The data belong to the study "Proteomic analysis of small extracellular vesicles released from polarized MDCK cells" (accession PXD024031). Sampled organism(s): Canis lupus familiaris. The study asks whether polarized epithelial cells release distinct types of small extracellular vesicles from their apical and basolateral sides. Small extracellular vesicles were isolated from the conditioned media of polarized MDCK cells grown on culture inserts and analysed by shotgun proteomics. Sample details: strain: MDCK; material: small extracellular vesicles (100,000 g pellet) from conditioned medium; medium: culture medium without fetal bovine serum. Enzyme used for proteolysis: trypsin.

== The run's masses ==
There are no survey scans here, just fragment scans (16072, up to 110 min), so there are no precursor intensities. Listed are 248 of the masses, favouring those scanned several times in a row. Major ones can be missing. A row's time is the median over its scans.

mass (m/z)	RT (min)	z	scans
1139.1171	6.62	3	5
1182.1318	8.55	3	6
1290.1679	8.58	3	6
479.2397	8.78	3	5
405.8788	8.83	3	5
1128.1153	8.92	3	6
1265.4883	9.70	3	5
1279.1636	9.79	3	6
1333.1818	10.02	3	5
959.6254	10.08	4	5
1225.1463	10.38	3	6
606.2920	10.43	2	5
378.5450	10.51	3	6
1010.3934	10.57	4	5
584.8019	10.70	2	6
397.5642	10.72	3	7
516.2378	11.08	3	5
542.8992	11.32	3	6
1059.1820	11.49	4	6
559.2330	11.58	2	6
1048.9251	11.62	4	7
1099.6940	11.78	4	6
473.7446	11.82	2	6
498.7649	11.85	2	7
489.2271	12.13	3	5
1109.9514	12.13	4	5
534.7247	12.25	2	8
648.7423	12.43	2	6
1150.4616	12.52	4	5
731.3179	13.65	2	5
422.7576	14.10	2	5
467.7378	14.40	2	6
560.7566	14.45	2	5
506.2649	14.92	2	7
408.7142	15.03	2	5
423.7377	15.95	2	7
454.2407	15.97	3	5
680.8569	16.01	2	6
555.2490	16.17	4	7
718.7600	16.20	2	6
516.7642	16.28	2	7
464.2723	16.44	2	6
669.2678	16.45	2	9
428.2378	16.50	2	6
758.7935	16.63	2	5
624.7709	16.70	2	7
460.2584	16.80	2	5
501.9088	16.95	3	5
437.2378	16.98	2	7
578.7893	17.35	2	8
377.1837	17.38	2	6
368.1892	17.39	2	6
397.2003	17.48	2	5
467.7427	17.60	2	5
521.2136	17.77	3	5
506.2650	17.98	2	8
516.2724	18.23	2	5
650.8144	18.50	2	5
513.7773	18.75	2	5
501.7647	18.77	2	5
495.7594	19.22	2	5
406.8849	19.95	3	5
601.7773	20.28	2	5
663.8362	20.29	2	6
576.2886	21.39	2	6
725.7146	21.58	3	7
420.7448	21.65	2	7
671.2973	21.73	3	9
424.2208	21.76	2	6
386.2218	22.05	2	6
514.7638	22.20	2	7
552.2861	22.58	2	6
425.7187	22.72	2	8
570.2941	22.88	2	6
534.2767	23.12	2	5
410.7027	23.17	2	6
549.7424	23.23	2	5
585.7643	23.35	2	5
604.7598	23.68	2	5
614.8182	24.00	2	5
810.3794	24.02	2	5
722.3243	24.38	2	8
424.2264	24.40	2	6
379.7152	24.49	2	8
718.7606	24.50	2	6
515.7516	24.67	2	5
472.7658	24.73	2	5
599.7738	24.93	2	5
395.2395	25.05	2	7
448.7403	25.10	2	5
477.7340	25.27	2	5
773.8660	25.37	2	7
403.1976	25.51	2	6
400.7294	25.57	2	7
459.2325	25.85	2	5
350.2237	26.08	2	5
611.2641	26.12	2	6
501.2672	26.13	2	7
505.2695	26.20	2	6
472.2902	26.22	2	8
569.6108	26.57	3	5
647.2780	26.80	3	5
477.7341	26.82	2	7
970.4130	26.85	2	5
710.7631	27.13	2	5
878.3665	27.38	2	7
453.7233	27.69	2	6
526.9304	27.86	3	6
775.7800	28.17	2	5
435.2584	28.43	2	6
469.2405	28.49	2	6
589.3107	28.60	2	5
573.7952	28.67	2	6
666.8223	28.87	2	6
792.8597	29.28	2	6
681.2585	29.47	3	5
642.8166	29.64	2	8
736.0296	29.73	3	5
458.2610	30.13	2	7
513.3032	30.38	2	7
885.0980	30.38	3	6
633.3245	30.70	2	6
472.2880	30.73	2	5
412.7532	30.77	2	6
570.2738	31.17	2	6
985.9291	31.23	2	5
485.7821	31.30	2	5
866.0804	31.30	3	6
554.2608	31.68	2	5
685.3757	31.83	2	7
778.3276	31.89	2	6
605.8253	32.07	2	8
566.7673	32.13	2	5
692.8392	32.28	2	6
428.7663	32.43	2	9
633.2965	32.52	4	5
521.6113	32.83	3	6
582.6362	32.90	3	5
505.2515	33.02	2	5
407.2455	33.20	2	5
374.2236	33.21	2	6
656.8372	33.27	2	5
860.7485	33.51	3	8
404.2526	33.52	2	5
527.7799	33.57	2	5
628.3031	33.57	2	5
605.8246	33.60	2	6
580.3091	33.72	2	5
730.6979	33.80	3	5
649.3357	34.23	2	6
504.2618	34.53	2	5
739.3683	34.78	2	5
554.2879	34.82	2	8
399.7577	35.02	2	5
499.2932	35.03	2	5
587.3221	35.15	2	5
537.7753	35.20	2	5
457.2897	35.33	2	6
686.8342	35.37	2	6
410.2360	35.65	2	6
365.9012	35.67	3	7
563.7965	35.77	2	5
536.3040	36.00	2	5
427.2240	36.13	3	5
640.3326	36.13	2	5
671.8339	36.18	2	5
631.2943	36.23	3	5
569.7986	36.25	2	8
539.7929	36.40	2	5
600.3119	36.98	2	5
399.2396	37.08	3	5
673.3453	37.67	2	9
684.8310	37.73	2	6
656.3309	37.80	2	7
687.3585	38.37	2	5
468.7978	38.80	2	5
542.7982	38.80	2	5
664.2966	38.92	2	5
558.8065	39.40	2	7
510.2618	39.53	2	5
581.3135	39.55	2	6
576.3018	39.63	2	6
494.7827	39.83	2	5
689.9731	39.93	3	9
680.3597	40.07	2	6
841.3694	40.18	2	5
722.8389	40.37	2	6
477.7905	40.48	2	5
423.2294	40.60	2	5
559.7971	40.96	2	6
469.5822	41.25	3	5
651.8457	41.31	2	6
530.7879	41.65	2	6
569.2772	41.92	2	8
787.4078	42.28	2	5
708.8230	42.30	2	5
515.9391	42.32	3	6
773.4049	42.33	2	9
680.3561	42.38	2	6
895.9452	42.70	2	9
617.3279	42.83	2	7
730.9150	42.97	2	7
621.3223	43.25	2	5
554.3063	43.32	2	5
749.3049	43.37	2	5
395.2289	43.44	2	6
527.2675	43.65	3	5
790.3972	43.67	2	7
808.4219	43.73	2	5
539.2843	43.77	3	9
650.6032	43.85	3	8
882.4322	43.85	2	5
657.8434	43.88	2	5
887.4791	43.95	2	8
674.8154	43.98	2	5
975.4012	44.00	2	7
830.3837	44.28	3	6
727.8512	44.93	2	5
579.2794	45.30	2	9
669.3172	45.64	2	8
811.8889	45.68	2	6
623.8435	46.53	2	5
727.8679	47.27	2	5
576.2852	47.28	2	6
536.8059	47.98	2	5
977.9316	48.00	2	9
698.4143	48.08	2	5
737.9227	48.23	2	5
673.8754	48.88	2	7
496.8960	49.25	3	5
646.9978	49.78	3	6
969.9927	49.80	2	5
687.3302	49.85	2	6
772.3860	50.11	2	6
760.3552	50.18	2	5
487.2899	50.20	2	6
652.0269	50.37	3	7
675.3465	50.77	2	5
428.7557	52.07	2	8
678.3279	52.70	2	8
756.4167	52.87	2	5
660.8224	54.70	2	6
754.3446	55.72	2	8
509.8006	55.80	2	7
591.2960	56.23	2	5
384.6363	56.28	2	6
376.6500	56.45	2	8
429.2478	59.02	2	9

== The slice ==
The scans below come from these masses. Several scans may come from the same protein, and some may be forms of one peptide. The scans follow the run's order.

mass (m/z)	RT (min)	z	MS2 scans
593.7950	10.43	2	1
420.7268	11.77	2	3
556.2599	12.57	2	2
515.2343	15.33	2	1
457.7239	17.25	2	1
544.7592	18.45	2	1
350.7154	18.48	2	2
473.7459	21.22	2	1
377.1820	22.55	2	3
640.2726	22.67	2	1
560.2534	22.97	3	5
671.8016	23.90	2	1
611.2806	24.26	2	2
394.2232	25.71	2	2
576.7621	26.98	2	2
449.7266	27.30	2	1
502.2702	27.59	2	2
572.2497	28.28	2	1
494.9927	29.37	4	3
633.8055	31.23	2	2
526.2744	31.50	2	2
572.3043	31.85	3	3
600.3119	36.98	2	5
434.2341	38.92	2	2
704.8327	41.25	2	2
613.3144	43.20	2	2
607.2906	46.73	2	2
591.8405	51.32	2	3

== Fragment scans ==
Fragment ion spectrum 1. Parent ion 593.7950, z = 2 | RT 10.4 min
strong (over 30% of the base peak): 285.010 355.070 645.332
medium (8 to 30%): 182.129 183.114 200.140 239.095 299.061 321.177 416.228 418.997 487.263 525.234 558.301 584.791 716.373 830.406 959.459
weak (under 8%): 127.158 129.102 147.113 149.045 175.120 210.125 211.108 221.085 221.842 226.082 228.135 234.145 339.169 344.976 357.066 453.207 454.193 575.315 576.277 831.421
Candidate sequences:
1) QVENASAAGPSR, 99%
Matched peaks:
y7 645.332
y10 959.459
prec-18^2+ 584.791
a2 200.140
y9 830.406
y4 416.228
y6 558.301
y5 487.263
b5-17 525.234
y8 716.373
b2-18 210.125
b2 228.135
b4-17 454.193
b3-18 339.169
b2-17 211.108
y1 175.120
b4-18 453.207

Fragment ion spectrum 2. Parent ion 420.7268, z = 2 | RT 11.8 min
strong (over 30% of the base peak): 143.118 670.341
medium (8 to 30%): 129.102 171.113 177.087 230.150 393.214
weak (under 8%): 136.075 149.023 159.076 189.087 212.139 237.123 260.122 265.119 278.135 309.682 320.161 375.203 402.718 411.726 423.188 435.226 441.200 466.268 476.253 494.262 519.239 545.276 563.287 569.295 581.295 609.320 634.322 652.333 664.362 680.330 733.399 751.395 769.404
Candidate sequences: no reliable match

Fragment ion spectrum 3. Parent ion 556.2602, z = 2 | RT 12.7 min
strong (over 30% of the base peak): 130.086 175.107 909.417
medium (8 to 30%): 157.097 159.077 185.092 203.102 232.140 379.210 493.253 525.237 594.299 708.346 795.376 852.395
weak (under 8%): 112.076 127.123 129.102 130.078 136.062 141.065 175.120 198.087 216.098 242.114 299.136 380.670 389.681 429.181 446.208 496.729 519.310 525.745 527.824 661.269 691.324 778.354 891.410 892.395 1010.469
Candidate sequences: no peptide assigned

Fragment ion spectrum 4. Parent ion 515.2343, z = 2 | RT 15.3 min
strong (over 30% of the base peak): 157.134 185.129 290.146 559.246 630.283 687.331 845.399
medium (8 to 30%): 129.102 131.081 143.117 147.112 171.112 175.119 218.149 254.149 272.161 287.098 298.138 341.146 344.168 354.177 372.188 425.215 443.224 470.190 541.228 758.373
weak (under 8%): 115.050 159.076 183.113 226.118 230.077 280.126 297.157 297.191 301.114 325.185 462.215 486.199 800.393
Candidate sequences:
1) GGDGLAPGDDR, 99%
Matched peaks:
y5 559.246
y6 630.283
y2 290.146
y1 175.119
y7^2+ 372.188
b4 287.098
internal APGD 341.146
internal APG 226.118
b2 115.050
y8 800.393
y5^2+ 280.126
b3 230.077
Probably mixed in: ALSAPQDEAK, charge 2, m/z 515.26; its peaks: y1 147.112, b2 185.129, y2 218.149, b3 272.161, y6 687.331, y7 758.373, y8 845.399

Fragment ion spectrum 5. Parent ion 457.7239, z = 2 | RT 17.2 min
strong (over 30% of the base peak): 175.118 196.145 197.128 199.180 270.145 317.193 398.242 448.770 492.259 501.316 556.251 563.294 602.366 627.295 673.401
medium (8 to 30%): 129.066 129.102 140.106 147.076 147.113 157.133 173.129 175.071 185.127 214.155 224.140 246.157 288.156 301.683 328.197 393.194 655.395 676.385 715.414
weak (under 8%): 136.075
Candidate sequences:
1) SSIAYAM(+15.99)R, 99%
Matched peaks:
y5-64 563.294
y5 627.295
b3-18 270.145
y4 556.251
y4-64 492.259
y1 175.118
b2 175.071
y3 393.194
a2 147.076
b3 288.156
imm. Y 136.075

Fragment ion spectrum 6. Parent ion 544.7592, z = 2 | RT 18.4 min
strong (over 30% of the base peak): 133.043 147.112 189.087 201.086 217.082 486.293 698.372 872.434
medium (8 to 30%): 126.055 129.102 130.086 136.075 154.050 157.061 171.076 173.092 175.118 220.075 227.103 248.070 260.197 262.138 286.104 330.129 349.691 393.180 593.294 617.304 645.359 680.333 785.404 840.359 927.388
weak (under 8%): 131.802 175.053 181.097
Candidate sequences:
1) SESSPDPELK, 99%
Matched peaks:
y4 486.293
a2 189.087
b2 217.082
y8 872.434
y6 698.372
y1 147.112
y1-18 129.102
y2 260.197
y7 785.404
y1-17 130.086
b3-18 286.104
y6^2+ 349.691
internal PE 227.103

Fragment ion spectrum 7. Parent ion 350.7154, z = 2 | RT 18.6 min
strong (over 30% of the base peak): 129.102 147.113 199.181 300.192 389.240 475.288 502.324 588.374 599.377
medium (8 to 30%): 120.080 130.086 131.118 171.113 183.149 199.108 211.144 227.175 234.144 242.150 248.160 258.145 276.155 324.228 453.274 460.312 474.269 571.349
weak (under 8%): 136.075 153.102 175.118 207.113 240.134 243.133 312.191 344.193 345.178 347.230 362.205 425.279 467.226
Candidate sequences: none found

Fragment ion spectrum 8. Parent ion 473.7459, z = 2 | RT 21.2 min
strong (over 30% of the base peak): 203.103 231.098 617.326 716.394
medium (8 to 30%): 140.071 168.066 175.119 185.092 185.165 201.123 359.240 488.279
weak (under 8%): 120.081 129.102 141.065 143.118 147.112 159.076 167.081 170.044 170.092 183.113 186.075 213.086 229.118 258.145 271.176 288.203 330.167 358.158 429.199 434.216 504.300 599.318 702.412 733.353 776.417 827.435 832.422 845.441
Candidate sequences:
1) TEVEEAIR, 99%
Matched peaks:
y6 716.394
b2 231.098
a2 203.103
y5 617.326
y4 488.279
y1 175.119
y3 359.240
internal EV-28 201.123
y7 845.441
y5-18 599.318
y2 288.203
internal EV 229.118
b3 330.167
internal VEEA 429.199
b2-18 213.086
y2-17 271.176
internal EVE 358.158

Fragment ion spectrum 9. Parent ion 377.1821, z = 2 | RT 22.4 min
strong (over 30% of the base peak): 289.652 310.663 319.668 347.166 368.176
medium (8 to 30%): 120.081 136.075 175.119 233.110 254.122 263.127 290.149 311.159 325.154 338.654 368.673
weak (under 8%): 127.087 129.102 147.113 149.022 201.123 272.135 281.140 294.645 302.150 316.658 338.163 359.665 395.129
Candidate sequences: not identified

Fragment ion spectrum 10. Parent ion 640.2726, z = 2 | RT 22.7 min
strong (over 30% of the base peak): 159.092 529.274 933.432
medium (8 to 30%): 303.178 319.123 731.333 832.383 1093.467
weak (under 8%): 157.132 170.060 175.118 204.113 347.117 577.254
Candidate sequences:
1) WC(+57.02)TTSDPEQR, 99%
Matched peaks:
y4 529.274
y8 933.432
imm. W 159.092
y2 303.178
y7 832.383
y9 1093.467
a2 319.123
y6 731.333
y1 175.118
b2 347.117

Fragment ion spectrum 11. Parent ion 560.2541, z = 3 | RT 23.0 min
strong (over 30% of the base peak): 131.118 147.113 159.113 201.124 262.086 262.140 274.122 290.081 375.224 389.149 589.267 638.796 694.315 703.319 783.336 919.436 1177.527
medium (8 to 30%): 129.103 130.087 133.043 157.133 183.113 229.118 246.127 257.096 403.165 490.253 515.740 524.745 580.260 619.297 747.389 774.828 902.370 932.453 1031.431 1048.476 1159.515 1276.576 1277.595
Candidate sequences:
1) IC(+57.02)EVEEGDKEDIDK, 99%
Matched peaks:
y13^2+ 783.336
internal C(+57.02)E 290.081
y1 147.113
y2 262.140
y8 919.436
internal EV-28 201.124
b2 274.122
y12-18^2+ 694.315
internal C(+57.02)E-28 262.086
internal C(+57.02)EV 389.149
y12^2+ 703.319
y11^2+ 638.796
y10 1177.527
y3 375.224
y10^2+ 589.267
y1-18 129.103
y1-17 130.087
y9 1048.476
internal EV 229.118
y10-18^2+ 580.260
y6 747.389
imm. C(cam) 133.043
a2 246.127
y5 619.297
y9^2+ 524.745
y13-17^2+ 774.828
b3 403.165
y9-18^2+ 515.740
y10-18 1159.515
y4 490.253

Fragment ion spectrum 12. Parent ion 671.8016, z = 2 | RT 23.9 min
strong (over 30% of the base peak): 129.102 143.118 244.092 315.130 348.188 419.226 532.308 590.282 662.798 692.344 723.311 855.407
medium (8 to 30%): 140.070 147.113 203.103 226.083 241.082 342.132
Candidate sequences:
1) QTEEYC(+57.02)LASNK, 99%
Matched peaks:
y3 348.188
prec-18^2+ 662.798
y5 532.308
y4 419.226
y7 855.407
y6 692.344
y1-18 129.102
b3-17 342.132
y1 147.113

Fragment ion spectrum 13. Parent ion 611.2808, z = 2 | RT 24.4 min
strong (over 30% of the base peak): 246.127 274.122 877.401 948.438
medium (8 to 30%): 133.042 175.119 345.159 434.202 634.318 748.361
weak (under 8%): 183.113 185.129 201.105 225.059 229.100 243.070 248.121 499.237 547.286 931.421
Candidate sequences:
1) C(+57.02)LAENSLGSDR, 99%
Matched peaks:
a2 246.127
y9 948.438
y8 877.401
b2 274.122
y7 748.361
b3 345.159
y1 175.119
y6 634.318
a1 133.042
y4 434.202
y5 547.286
y9-17 931.421
internal LA 185.129

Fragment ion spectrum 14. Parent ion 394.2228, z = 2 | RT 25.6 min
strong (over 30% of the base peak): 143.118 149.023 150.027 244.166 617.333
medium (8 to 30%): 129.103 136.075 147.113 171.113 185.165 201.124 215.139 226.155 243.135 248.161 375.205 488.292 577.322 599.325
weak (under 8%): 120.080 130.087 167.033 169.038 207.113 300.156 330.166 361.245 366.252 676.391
Candidate sequences:
1) AVEIMPK, 99%
Matched peaks:
a2 143.118
y2 244.166
y5 617.333
b2 171.113
y3 375.205
y1-18 129.103
y1 147.113
y4 488.292
y2-18 226.155
internal EI 243.135
y5-18 599.325
internal EI-28 215.139
b3 300.156
y1-17 130.087

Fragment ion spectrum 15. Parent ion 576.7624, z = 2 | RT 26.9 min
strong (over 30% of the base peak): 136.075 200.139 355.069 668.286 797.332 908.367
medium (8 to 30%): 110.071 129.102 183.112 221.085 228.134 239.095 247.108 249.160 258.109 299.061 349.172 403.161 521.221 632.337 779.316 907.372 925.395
Candidate sequences:
1) NLQEFGDSDK, 99%
Matched peaks:
a2 200.139
y6 668.286
y8-17 908.367
y7 797.332
y8 925.395
y5 521.221
b2 228.134
y3 349.172
y7-18 779.316
y8-18 907.372
y1-18 129.102
internal QE 258.109

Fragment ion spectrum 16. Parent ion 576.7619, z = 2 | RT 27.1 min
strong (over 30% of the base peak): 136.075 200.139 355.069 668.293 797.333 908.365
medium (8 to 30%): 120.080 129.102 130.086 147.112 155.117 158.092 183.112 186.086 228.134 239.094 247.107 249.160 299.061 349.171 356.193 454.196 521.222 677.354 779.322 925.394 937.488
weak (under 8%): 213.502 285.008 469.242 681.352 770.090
Same precursor as scan 15 and at about the same time. Recurring here: that scan's b2, y3, y5, y6, y7 and y8.
Candidate sequences:
1) NLQEFGDSDK, 99%
Matched peaks:
a2 200.139
y8-17 908.365
y6 668.293
y7 797.333
y8 925.394
y1 147.112
y1-18 129.102
y3 349.171
y5 521.222
imm. F 120.080
y1-17 130.086
y7-18 779.322
b2 228.134
y8-18^2+ 454.196
b3 356.193

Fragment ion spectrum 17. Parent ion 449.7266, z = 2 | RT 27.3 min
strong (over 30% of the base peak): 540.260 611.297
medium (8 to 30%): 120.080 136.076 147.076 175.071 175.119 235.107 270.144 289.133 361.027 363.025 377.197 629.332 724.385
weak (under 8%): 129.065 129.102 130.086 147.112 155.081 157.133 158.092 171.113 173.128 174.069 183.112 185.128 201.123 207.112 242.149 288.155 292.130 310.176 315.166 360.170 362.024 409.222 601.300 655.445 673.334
Against scan 5, this peptide measures about 15.99 Da lighter. Shared peaks include that scan's b2, b3 and y1. Shifted by that mass: scan 5's y3 to 377.197, y4 to 540.260, y5 to 611.297.
Candidate sequences:
1) SSIAYAMR, 99%
Matched peaks:
y5 611.297
y4 540.260
imm. Y 136.076
b3-18 270.144
y6 724.385
y1 175.119
a2 147.076
b2 175.071
y3 377.197
internal AY 235.107
y2-17 289.133
internal SI 201.123
internal SI-28 173.128
b3 288.155
y1-17 158.092
internal IA-28 157.133
internal SI-18 183.112
internal IA 185.128
y3-17 360.170
internal AY-28 207.112

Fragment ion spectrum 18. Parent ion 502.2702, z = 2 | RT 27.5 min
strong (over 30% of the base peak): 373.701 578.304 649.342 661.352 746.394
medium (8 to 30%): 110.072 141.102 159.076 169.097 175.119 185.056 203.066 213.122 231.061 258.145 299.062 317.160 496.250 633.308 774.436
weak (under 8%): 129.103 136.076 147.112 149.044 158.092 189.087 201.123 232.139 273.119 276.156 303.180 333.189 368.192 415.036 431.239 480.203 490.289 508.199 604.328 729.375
Candidate sequences:
1) TGVPAFQQR, 99%
Matched peaks:
y6 746.394
y6^2+ 373.701
y5 649.342
y4 578.304
b2 159.076
internal PA-28 141.102
internal PA 169.097
b3 258.145
y1 175.119
y3 431.239
y6-17 729.375
y1-17 158.092
y2 303.180
Probably mixed in: DDLGNTLEK, charge 2, m/z 502.75; its peaks: y1 147.112, b2 231.061, y2 276.156, y4 490.289, y5 604.328, y6 661.352, y7 774.436

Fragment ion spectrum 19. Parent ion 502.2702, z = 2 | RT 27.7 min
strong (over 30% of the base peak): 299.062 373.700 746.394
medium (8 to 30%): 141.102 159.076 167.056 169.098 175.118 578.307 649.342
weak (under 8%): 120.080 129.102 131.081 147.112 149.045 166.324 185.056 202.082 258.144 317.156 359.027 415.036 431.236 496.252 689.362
Same precursor as scan 18 and at about the same time. Recurring here: scan 18's b2, b3, y1, y3, y4, y5, y6 and y6^2+.
Candidate sequences:
1) TGVPAFQQR, 99%
Matched peaks:
y6 746.394
y6^2+ 373.700
y4 578.307
b2 159.076
y5 649.342
internal PA-28 141.102
y1 175.118
internal PA 169.098
b3 258.144
y3 431.236
imm. F 120.080
a2 131.081

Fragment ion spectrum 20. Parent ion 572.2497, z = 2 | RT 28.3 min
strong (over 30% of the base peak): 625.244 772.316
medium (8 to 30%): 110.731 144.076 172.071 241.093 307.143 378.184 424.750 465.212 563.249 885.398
Candidate sequences:
1) NGSLFC(+57.02)SAC(+57.02)K, 99%
Matched peaks:
y6 772.316
y5 625.244
y2 307.143
b3-18 241.093
y7 885.398
y4 465.212
b2 172.071
a2 144.076
prec-18^2+ 563.249
y3 378.184

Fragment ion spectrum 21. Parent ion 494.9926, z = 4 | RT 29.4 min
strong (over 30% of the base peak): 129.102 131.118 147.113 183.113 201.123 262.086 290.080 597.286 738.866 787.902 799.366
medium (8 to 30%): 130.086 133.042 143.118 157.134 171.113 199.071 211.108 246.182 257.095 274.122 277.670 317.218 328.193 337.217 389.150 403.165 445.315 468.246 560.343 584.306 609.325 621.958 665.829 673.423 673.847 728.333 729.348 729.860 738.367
Relative to scan 11, the neutral mass is about 298.20 Da heavier. The peaks in common include scan 11's b2, b3 and y1. Moved by the same mass, divided by the ion's charge: scan 11's y2 to 560.343 (y5 here), y3 to 673.423 (y6 here), y9^2+ to 673.847 (y12^2+ here), y10^2+ to 738.367 (y13^2+ here), y11^2+ to 787.902 (y14^2+ here).
Candidate sequences:
1) IC(+57.02)EVEEGDKEDIDKAVK, 99%
Matched peaks:
y1-18 129.102
y1 147.113
y13^2+ isotope 738.866
y14^2+ 787.902
imm. C(cam) 133.042
y11^2+ 609.325
y4 445.315
y1-17 130.086
y12^2+ 673.847
y5 560.343
y13^2+ 738.367
internal C(+57.02)EV 389.150
b3 403.165
b2 274.122
y13-17^2+ 729.860
y3 317.218
y6 673.423
y16^3+ 621.958
y6^2+ 337.217
y2 246.182

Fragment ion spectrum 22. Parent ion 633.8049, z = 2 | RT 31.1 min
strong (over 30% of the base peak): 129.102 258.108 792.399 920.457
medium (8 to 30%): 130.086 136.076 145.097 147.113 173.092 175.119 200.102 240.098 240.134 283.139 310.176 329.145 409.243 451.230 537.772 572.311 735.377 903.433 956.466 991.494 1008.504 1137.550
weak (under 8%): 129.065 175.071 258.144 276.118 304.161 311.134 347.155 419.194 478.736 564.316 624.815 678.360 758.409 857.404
Candidate sequences:
1) SSTAQGGNIFER, 99%
Matched peaks:
y7 792.399
y8 920.457
b3-18 258.108
y9 991.494
y8-17 903.433
b4-18 329.145
y3 451.230
y6 735.377
y1 175.119
internal TA 173.092
y10-18^2+ 537.772
internal AQ 200.102
internal TA-28 145.097
y5 678.360
b3 276.118
y2 304.161
b4 347.155
b2 175.071
y4 564.316

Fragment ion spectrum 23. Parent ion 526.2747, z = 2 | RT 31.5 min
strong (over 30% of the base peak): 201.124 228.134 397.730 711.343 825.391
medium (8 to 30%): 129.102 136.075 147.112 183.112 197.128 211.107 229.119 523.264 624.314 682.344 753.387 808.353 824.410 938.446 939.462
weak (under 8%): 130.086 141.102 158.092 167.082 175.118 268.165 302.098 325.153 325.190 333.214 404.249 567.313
Candidate sequences:
1) INAADYASVK, 99%
Matched peaks:
b2 228.134
y1-18 129.102
y6 682.344
y7 753.387
imm. Y 136.075
b2-17 211.107
y9 938.446
y1 147.112
y8 824.410
y5 567.313
y3 333.214
y4 404.249
y1-17 130.086

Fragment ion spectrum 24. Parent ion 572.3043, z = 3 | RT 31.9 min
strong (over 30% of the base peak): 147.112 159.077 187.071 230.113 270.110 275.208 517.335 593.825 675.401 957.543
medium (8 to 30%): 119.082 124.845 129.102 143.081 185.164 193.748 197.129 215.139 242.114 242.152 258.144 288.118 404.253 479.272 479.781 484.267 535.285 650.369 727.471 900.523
Candidate sequences:
1) DATQITQGPQSAIEKK, 99%
Matched peaks:
a2 159.077
y11^2+ 593.825
internal TQ 230.113
y9 957.543
b3-18 270.110
y1 147.112
y6 675.401
b2 187.071
y2 275.208
y4 517.335
internal IT 215.139
y1-18 129.102
y8 900.523
y12^2+ 650.369
y9^2+ 479.272
b3 288.118
internal IT-18 197.129
y3 404.253
internal QI 242.152
internal EK 258.144

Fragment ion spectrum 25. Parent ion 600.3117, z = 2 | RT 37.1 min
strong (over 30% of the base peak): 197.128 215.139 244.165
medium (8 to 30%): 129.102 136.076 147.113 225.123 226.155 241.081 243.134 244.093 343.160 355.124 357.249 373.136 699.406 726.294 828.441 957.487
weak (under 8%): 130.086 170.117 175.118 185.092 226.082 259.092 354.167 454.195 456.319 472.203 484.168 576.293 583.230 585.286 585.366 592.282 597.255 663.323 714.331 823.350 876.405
Candidate sequences:
1) ELEENEVIPK, 99%
Matched peaks:
y2 244.165
a2 215.139
b6-18 726.294
y2-18 226.155
y3 357.249
b2-18 225.123
y8 957.487
y1-18 129.102
y1 147.113
y7 828.441
internal NEV 343.160
y6 699.406
b2 243.134
internal EE-18 241.081
internal EEN 373.136
internal EEN-18 355.124
internal EN 244.093
internal EE 259.092
b3-18 354.167
internal ENEV 472.203
y1-17 130.086
y5 585.366
y4 456.319
internal EN-18 226.082
b5-18 597.255

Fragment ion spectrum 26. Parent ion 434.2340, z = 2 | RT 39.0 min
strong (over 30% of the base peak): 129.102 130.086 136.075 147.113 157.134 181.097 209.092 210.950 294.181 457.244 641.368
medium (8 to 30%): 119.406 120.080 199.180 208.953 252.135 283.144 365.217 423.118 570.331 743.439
Candidate sequences:
1) EPAIYFK, 99%
Matched peaks:
y3 457.244
y2 294.181
y1 147.113
b2-18 209.092
y5 641.368
y1-18 129.102
y1-17 130.086
imm. Y 136.075
y4 570.331
imm. F 120.080

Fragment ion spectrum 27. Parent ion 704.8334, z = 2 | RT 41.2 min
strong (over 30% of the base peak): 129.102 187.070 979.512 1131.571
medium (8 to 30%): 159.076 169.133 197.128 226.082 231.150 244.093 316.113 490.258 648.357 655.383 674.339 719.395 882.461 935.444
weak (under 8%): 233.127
Candidate sequences:
1) GEENPYASVDLSK, 99%
Matched peaks:
y1-18 129.102
y9 979.512
b2 187.070
y7 719.395
y9^2+ 490.258
y6 648.357
a2 159.076
internal EN-18 226.082
y8 882.461
internal EN 244.093
b3 316.113

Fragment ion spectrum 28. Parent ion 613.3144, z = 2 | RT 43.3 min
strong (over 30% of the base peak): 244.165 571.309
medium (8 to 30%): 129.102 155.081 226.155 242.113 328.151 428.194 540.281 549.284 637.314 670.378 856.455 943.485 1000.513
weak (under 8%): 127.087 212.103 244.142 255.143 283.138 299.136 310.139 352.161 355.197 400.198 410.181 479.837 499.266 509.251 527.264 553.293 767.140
Candidate sequences:
1) AGPGSWVPTEPK, 99%
Matched peaks:
y5 571.309
y2 244.165
y10^2+ 549.284
y6 670.378
y9 1000.513
internal GP 155.081
y8 943.485
y7 856.455
internal PGS 242.113
internal PTE 328.151
y2-18 226.155
b7-18 637.314
y10-18^2+ 540.281
internal PGSW 428.194
y1-18 129.102
internal GP-28 127.087
internal PGSWV 527.264
internal PTE-18 310.139
internal GPG 212.103
y5-18 553.293
y3-18 355.197
b4 283.138
b5-18 352.161
internal GPGS 299.136
a4 255.143

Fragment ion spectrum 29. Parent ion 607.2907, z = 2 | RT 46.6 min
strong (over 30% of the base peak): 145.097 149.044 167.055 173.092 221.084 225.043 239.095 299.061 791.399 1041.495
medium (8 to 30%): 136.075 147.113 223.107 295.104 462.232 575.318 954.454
Candidate sequences:
1) TASYSEIWEK, 99%
Matched peaks:
a2 145.097
y8 1041.495
b2 173.092
y6 791.399
imm. Y 136.075
y7 954.454
y3 462.232
y4 575.318
y1 147.113

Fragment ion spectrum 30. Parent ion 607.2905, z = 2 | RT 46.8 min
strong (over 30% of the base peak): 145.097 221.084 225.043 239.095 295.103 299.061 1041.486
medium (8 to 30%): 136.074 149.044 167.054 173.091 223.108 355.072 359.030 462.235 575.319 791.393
The same precursor as scan 29 and at about the same time. Shared peaks include scan 29's b2, y3, y4, y6 and y8.
Candidate sequences:
1) TASYSEIWEK, 90%
Matched peaks:
a2 145.097
y8 1041.486
b2 173.091
y6 791.393
y3 462.235
y4 575.319
imm. Y 136.074

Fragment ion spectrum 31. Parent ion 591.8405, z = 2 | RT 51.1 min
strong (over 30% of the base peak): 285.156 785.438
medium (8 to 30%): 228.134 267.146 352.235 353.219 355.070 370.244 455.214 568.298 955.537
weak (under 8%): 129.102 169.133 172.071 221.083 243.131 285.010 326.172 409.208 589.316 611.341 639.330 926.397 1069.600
Candidate sequences:
1) INGIPVEELAK, 99%
Matched peaks:
y7 785.438
b3 285.156
internal PVEE 455.214
b2 228.134
b3-18 267.146
y9 955.537
internal PVEEL 568.298
y1-18 129.102
y10 1069.600
internal PVEELA 639.330
y5 589.316
internal PVE 326.172
internal NG 172.071
internal EL 243.131

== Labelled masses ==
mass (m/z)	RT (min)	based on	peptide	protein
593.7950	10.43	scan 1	QVENASAAGPSR	Septin 9 (A0A8C0M3Q5)
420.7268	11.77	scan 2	unknown	-
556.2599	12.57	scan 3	unknown	-
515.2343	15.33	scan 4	GGDGLAPGDDR	Polypeptide N-acetylgalactosaminyltransferase (A0A8C0MNT9)
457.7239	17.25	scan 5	SSIAYAM(+15.99)R	ACE2
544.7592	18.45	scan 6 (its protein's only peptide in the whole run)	SESSPDPELK	SRRM2 (rests on one peptide)
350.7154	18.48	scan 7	unknown	-
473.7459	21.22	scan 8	TEVEEAIR	ACE2
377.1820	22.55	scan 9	unknown	-
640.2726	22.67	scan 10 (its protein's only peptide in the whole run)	WC(+57.02)TTSDPEQR	MELTF (rests on one peptide)
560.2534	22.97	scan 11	IC(+57.02)EVEEGDKEDIDK	ALDH1A1
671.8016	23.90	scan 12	QTEEYC(+57.02)LASNK	SPINT1
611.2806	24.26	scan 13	C(+57.02)LAENSLGSDR	L1CAM
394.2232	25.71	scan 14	AVEIMPK	GSN
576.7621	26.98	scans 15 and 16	NLQEFGDSDK	L1CAM
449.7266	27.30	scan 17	SSIAYAMR	ACE2
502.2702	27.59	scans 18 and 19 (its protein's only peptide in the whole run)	TGVPAFQQR	ISG15 (rests on one peptide)
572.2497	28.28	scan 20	NGSLFC(+57.02)SAC(+57.02)K	Coronin (A0A8C0NZ37)
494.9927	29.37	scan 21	IC(+57.02)EVEEGDKEDIDKAVK	ALDH1A1
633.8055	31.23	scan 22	SSTAQGGNIFER	SDC4
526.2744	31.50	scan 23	INAADYASVK	ABHD14B
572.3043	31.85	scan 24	DATQITQGPQSAIEKK	L1CAM
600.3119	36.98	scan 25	ELEENEVIPK	SDC4
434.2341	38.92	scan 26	EPAIYFK	CALR
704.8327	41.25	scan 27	GEENPYASVDLSK	ACE2
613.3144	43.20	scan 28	AGPGSWVPTEPK	SDC4
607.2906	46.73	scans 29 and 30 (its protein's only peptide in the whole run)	TASYSEIWEK	GLT8D1 (rests on one peptide)
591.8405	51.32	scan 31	INGIPVEELAK	L1CAM

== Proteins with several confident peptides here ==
- Scans 5, 8, 17 and 27: 3 peptides of Angiotensin-converting enzyme (ACE2, A0A8C0SH78). These scans cover residues 644-651, 697-704 and 775-787 of its 804 residues.
- Scans 11 and 21: 2 peptides of aldehyde dehydrogenase (NAD(+)) (ALDH1A1, A0A8C0RUB5). These scans cover residues 49-65 of its 501 residues.
- Scans 13, 15, 16, 24 and 31: 4 peptides of Neural cell adhesion molecule L1 (L1CAM, A0A8P0TCY1). These scans cover residues 487-497, 543-553, 691-706 and 734-743 of its 1427 residues.
- Scans 22, 25 and 28: 3 peptides of Syndecan 4 (SDC4, A0A8C0TU12). These scans cover residues 97-118 and 136-147 of its 202 residues.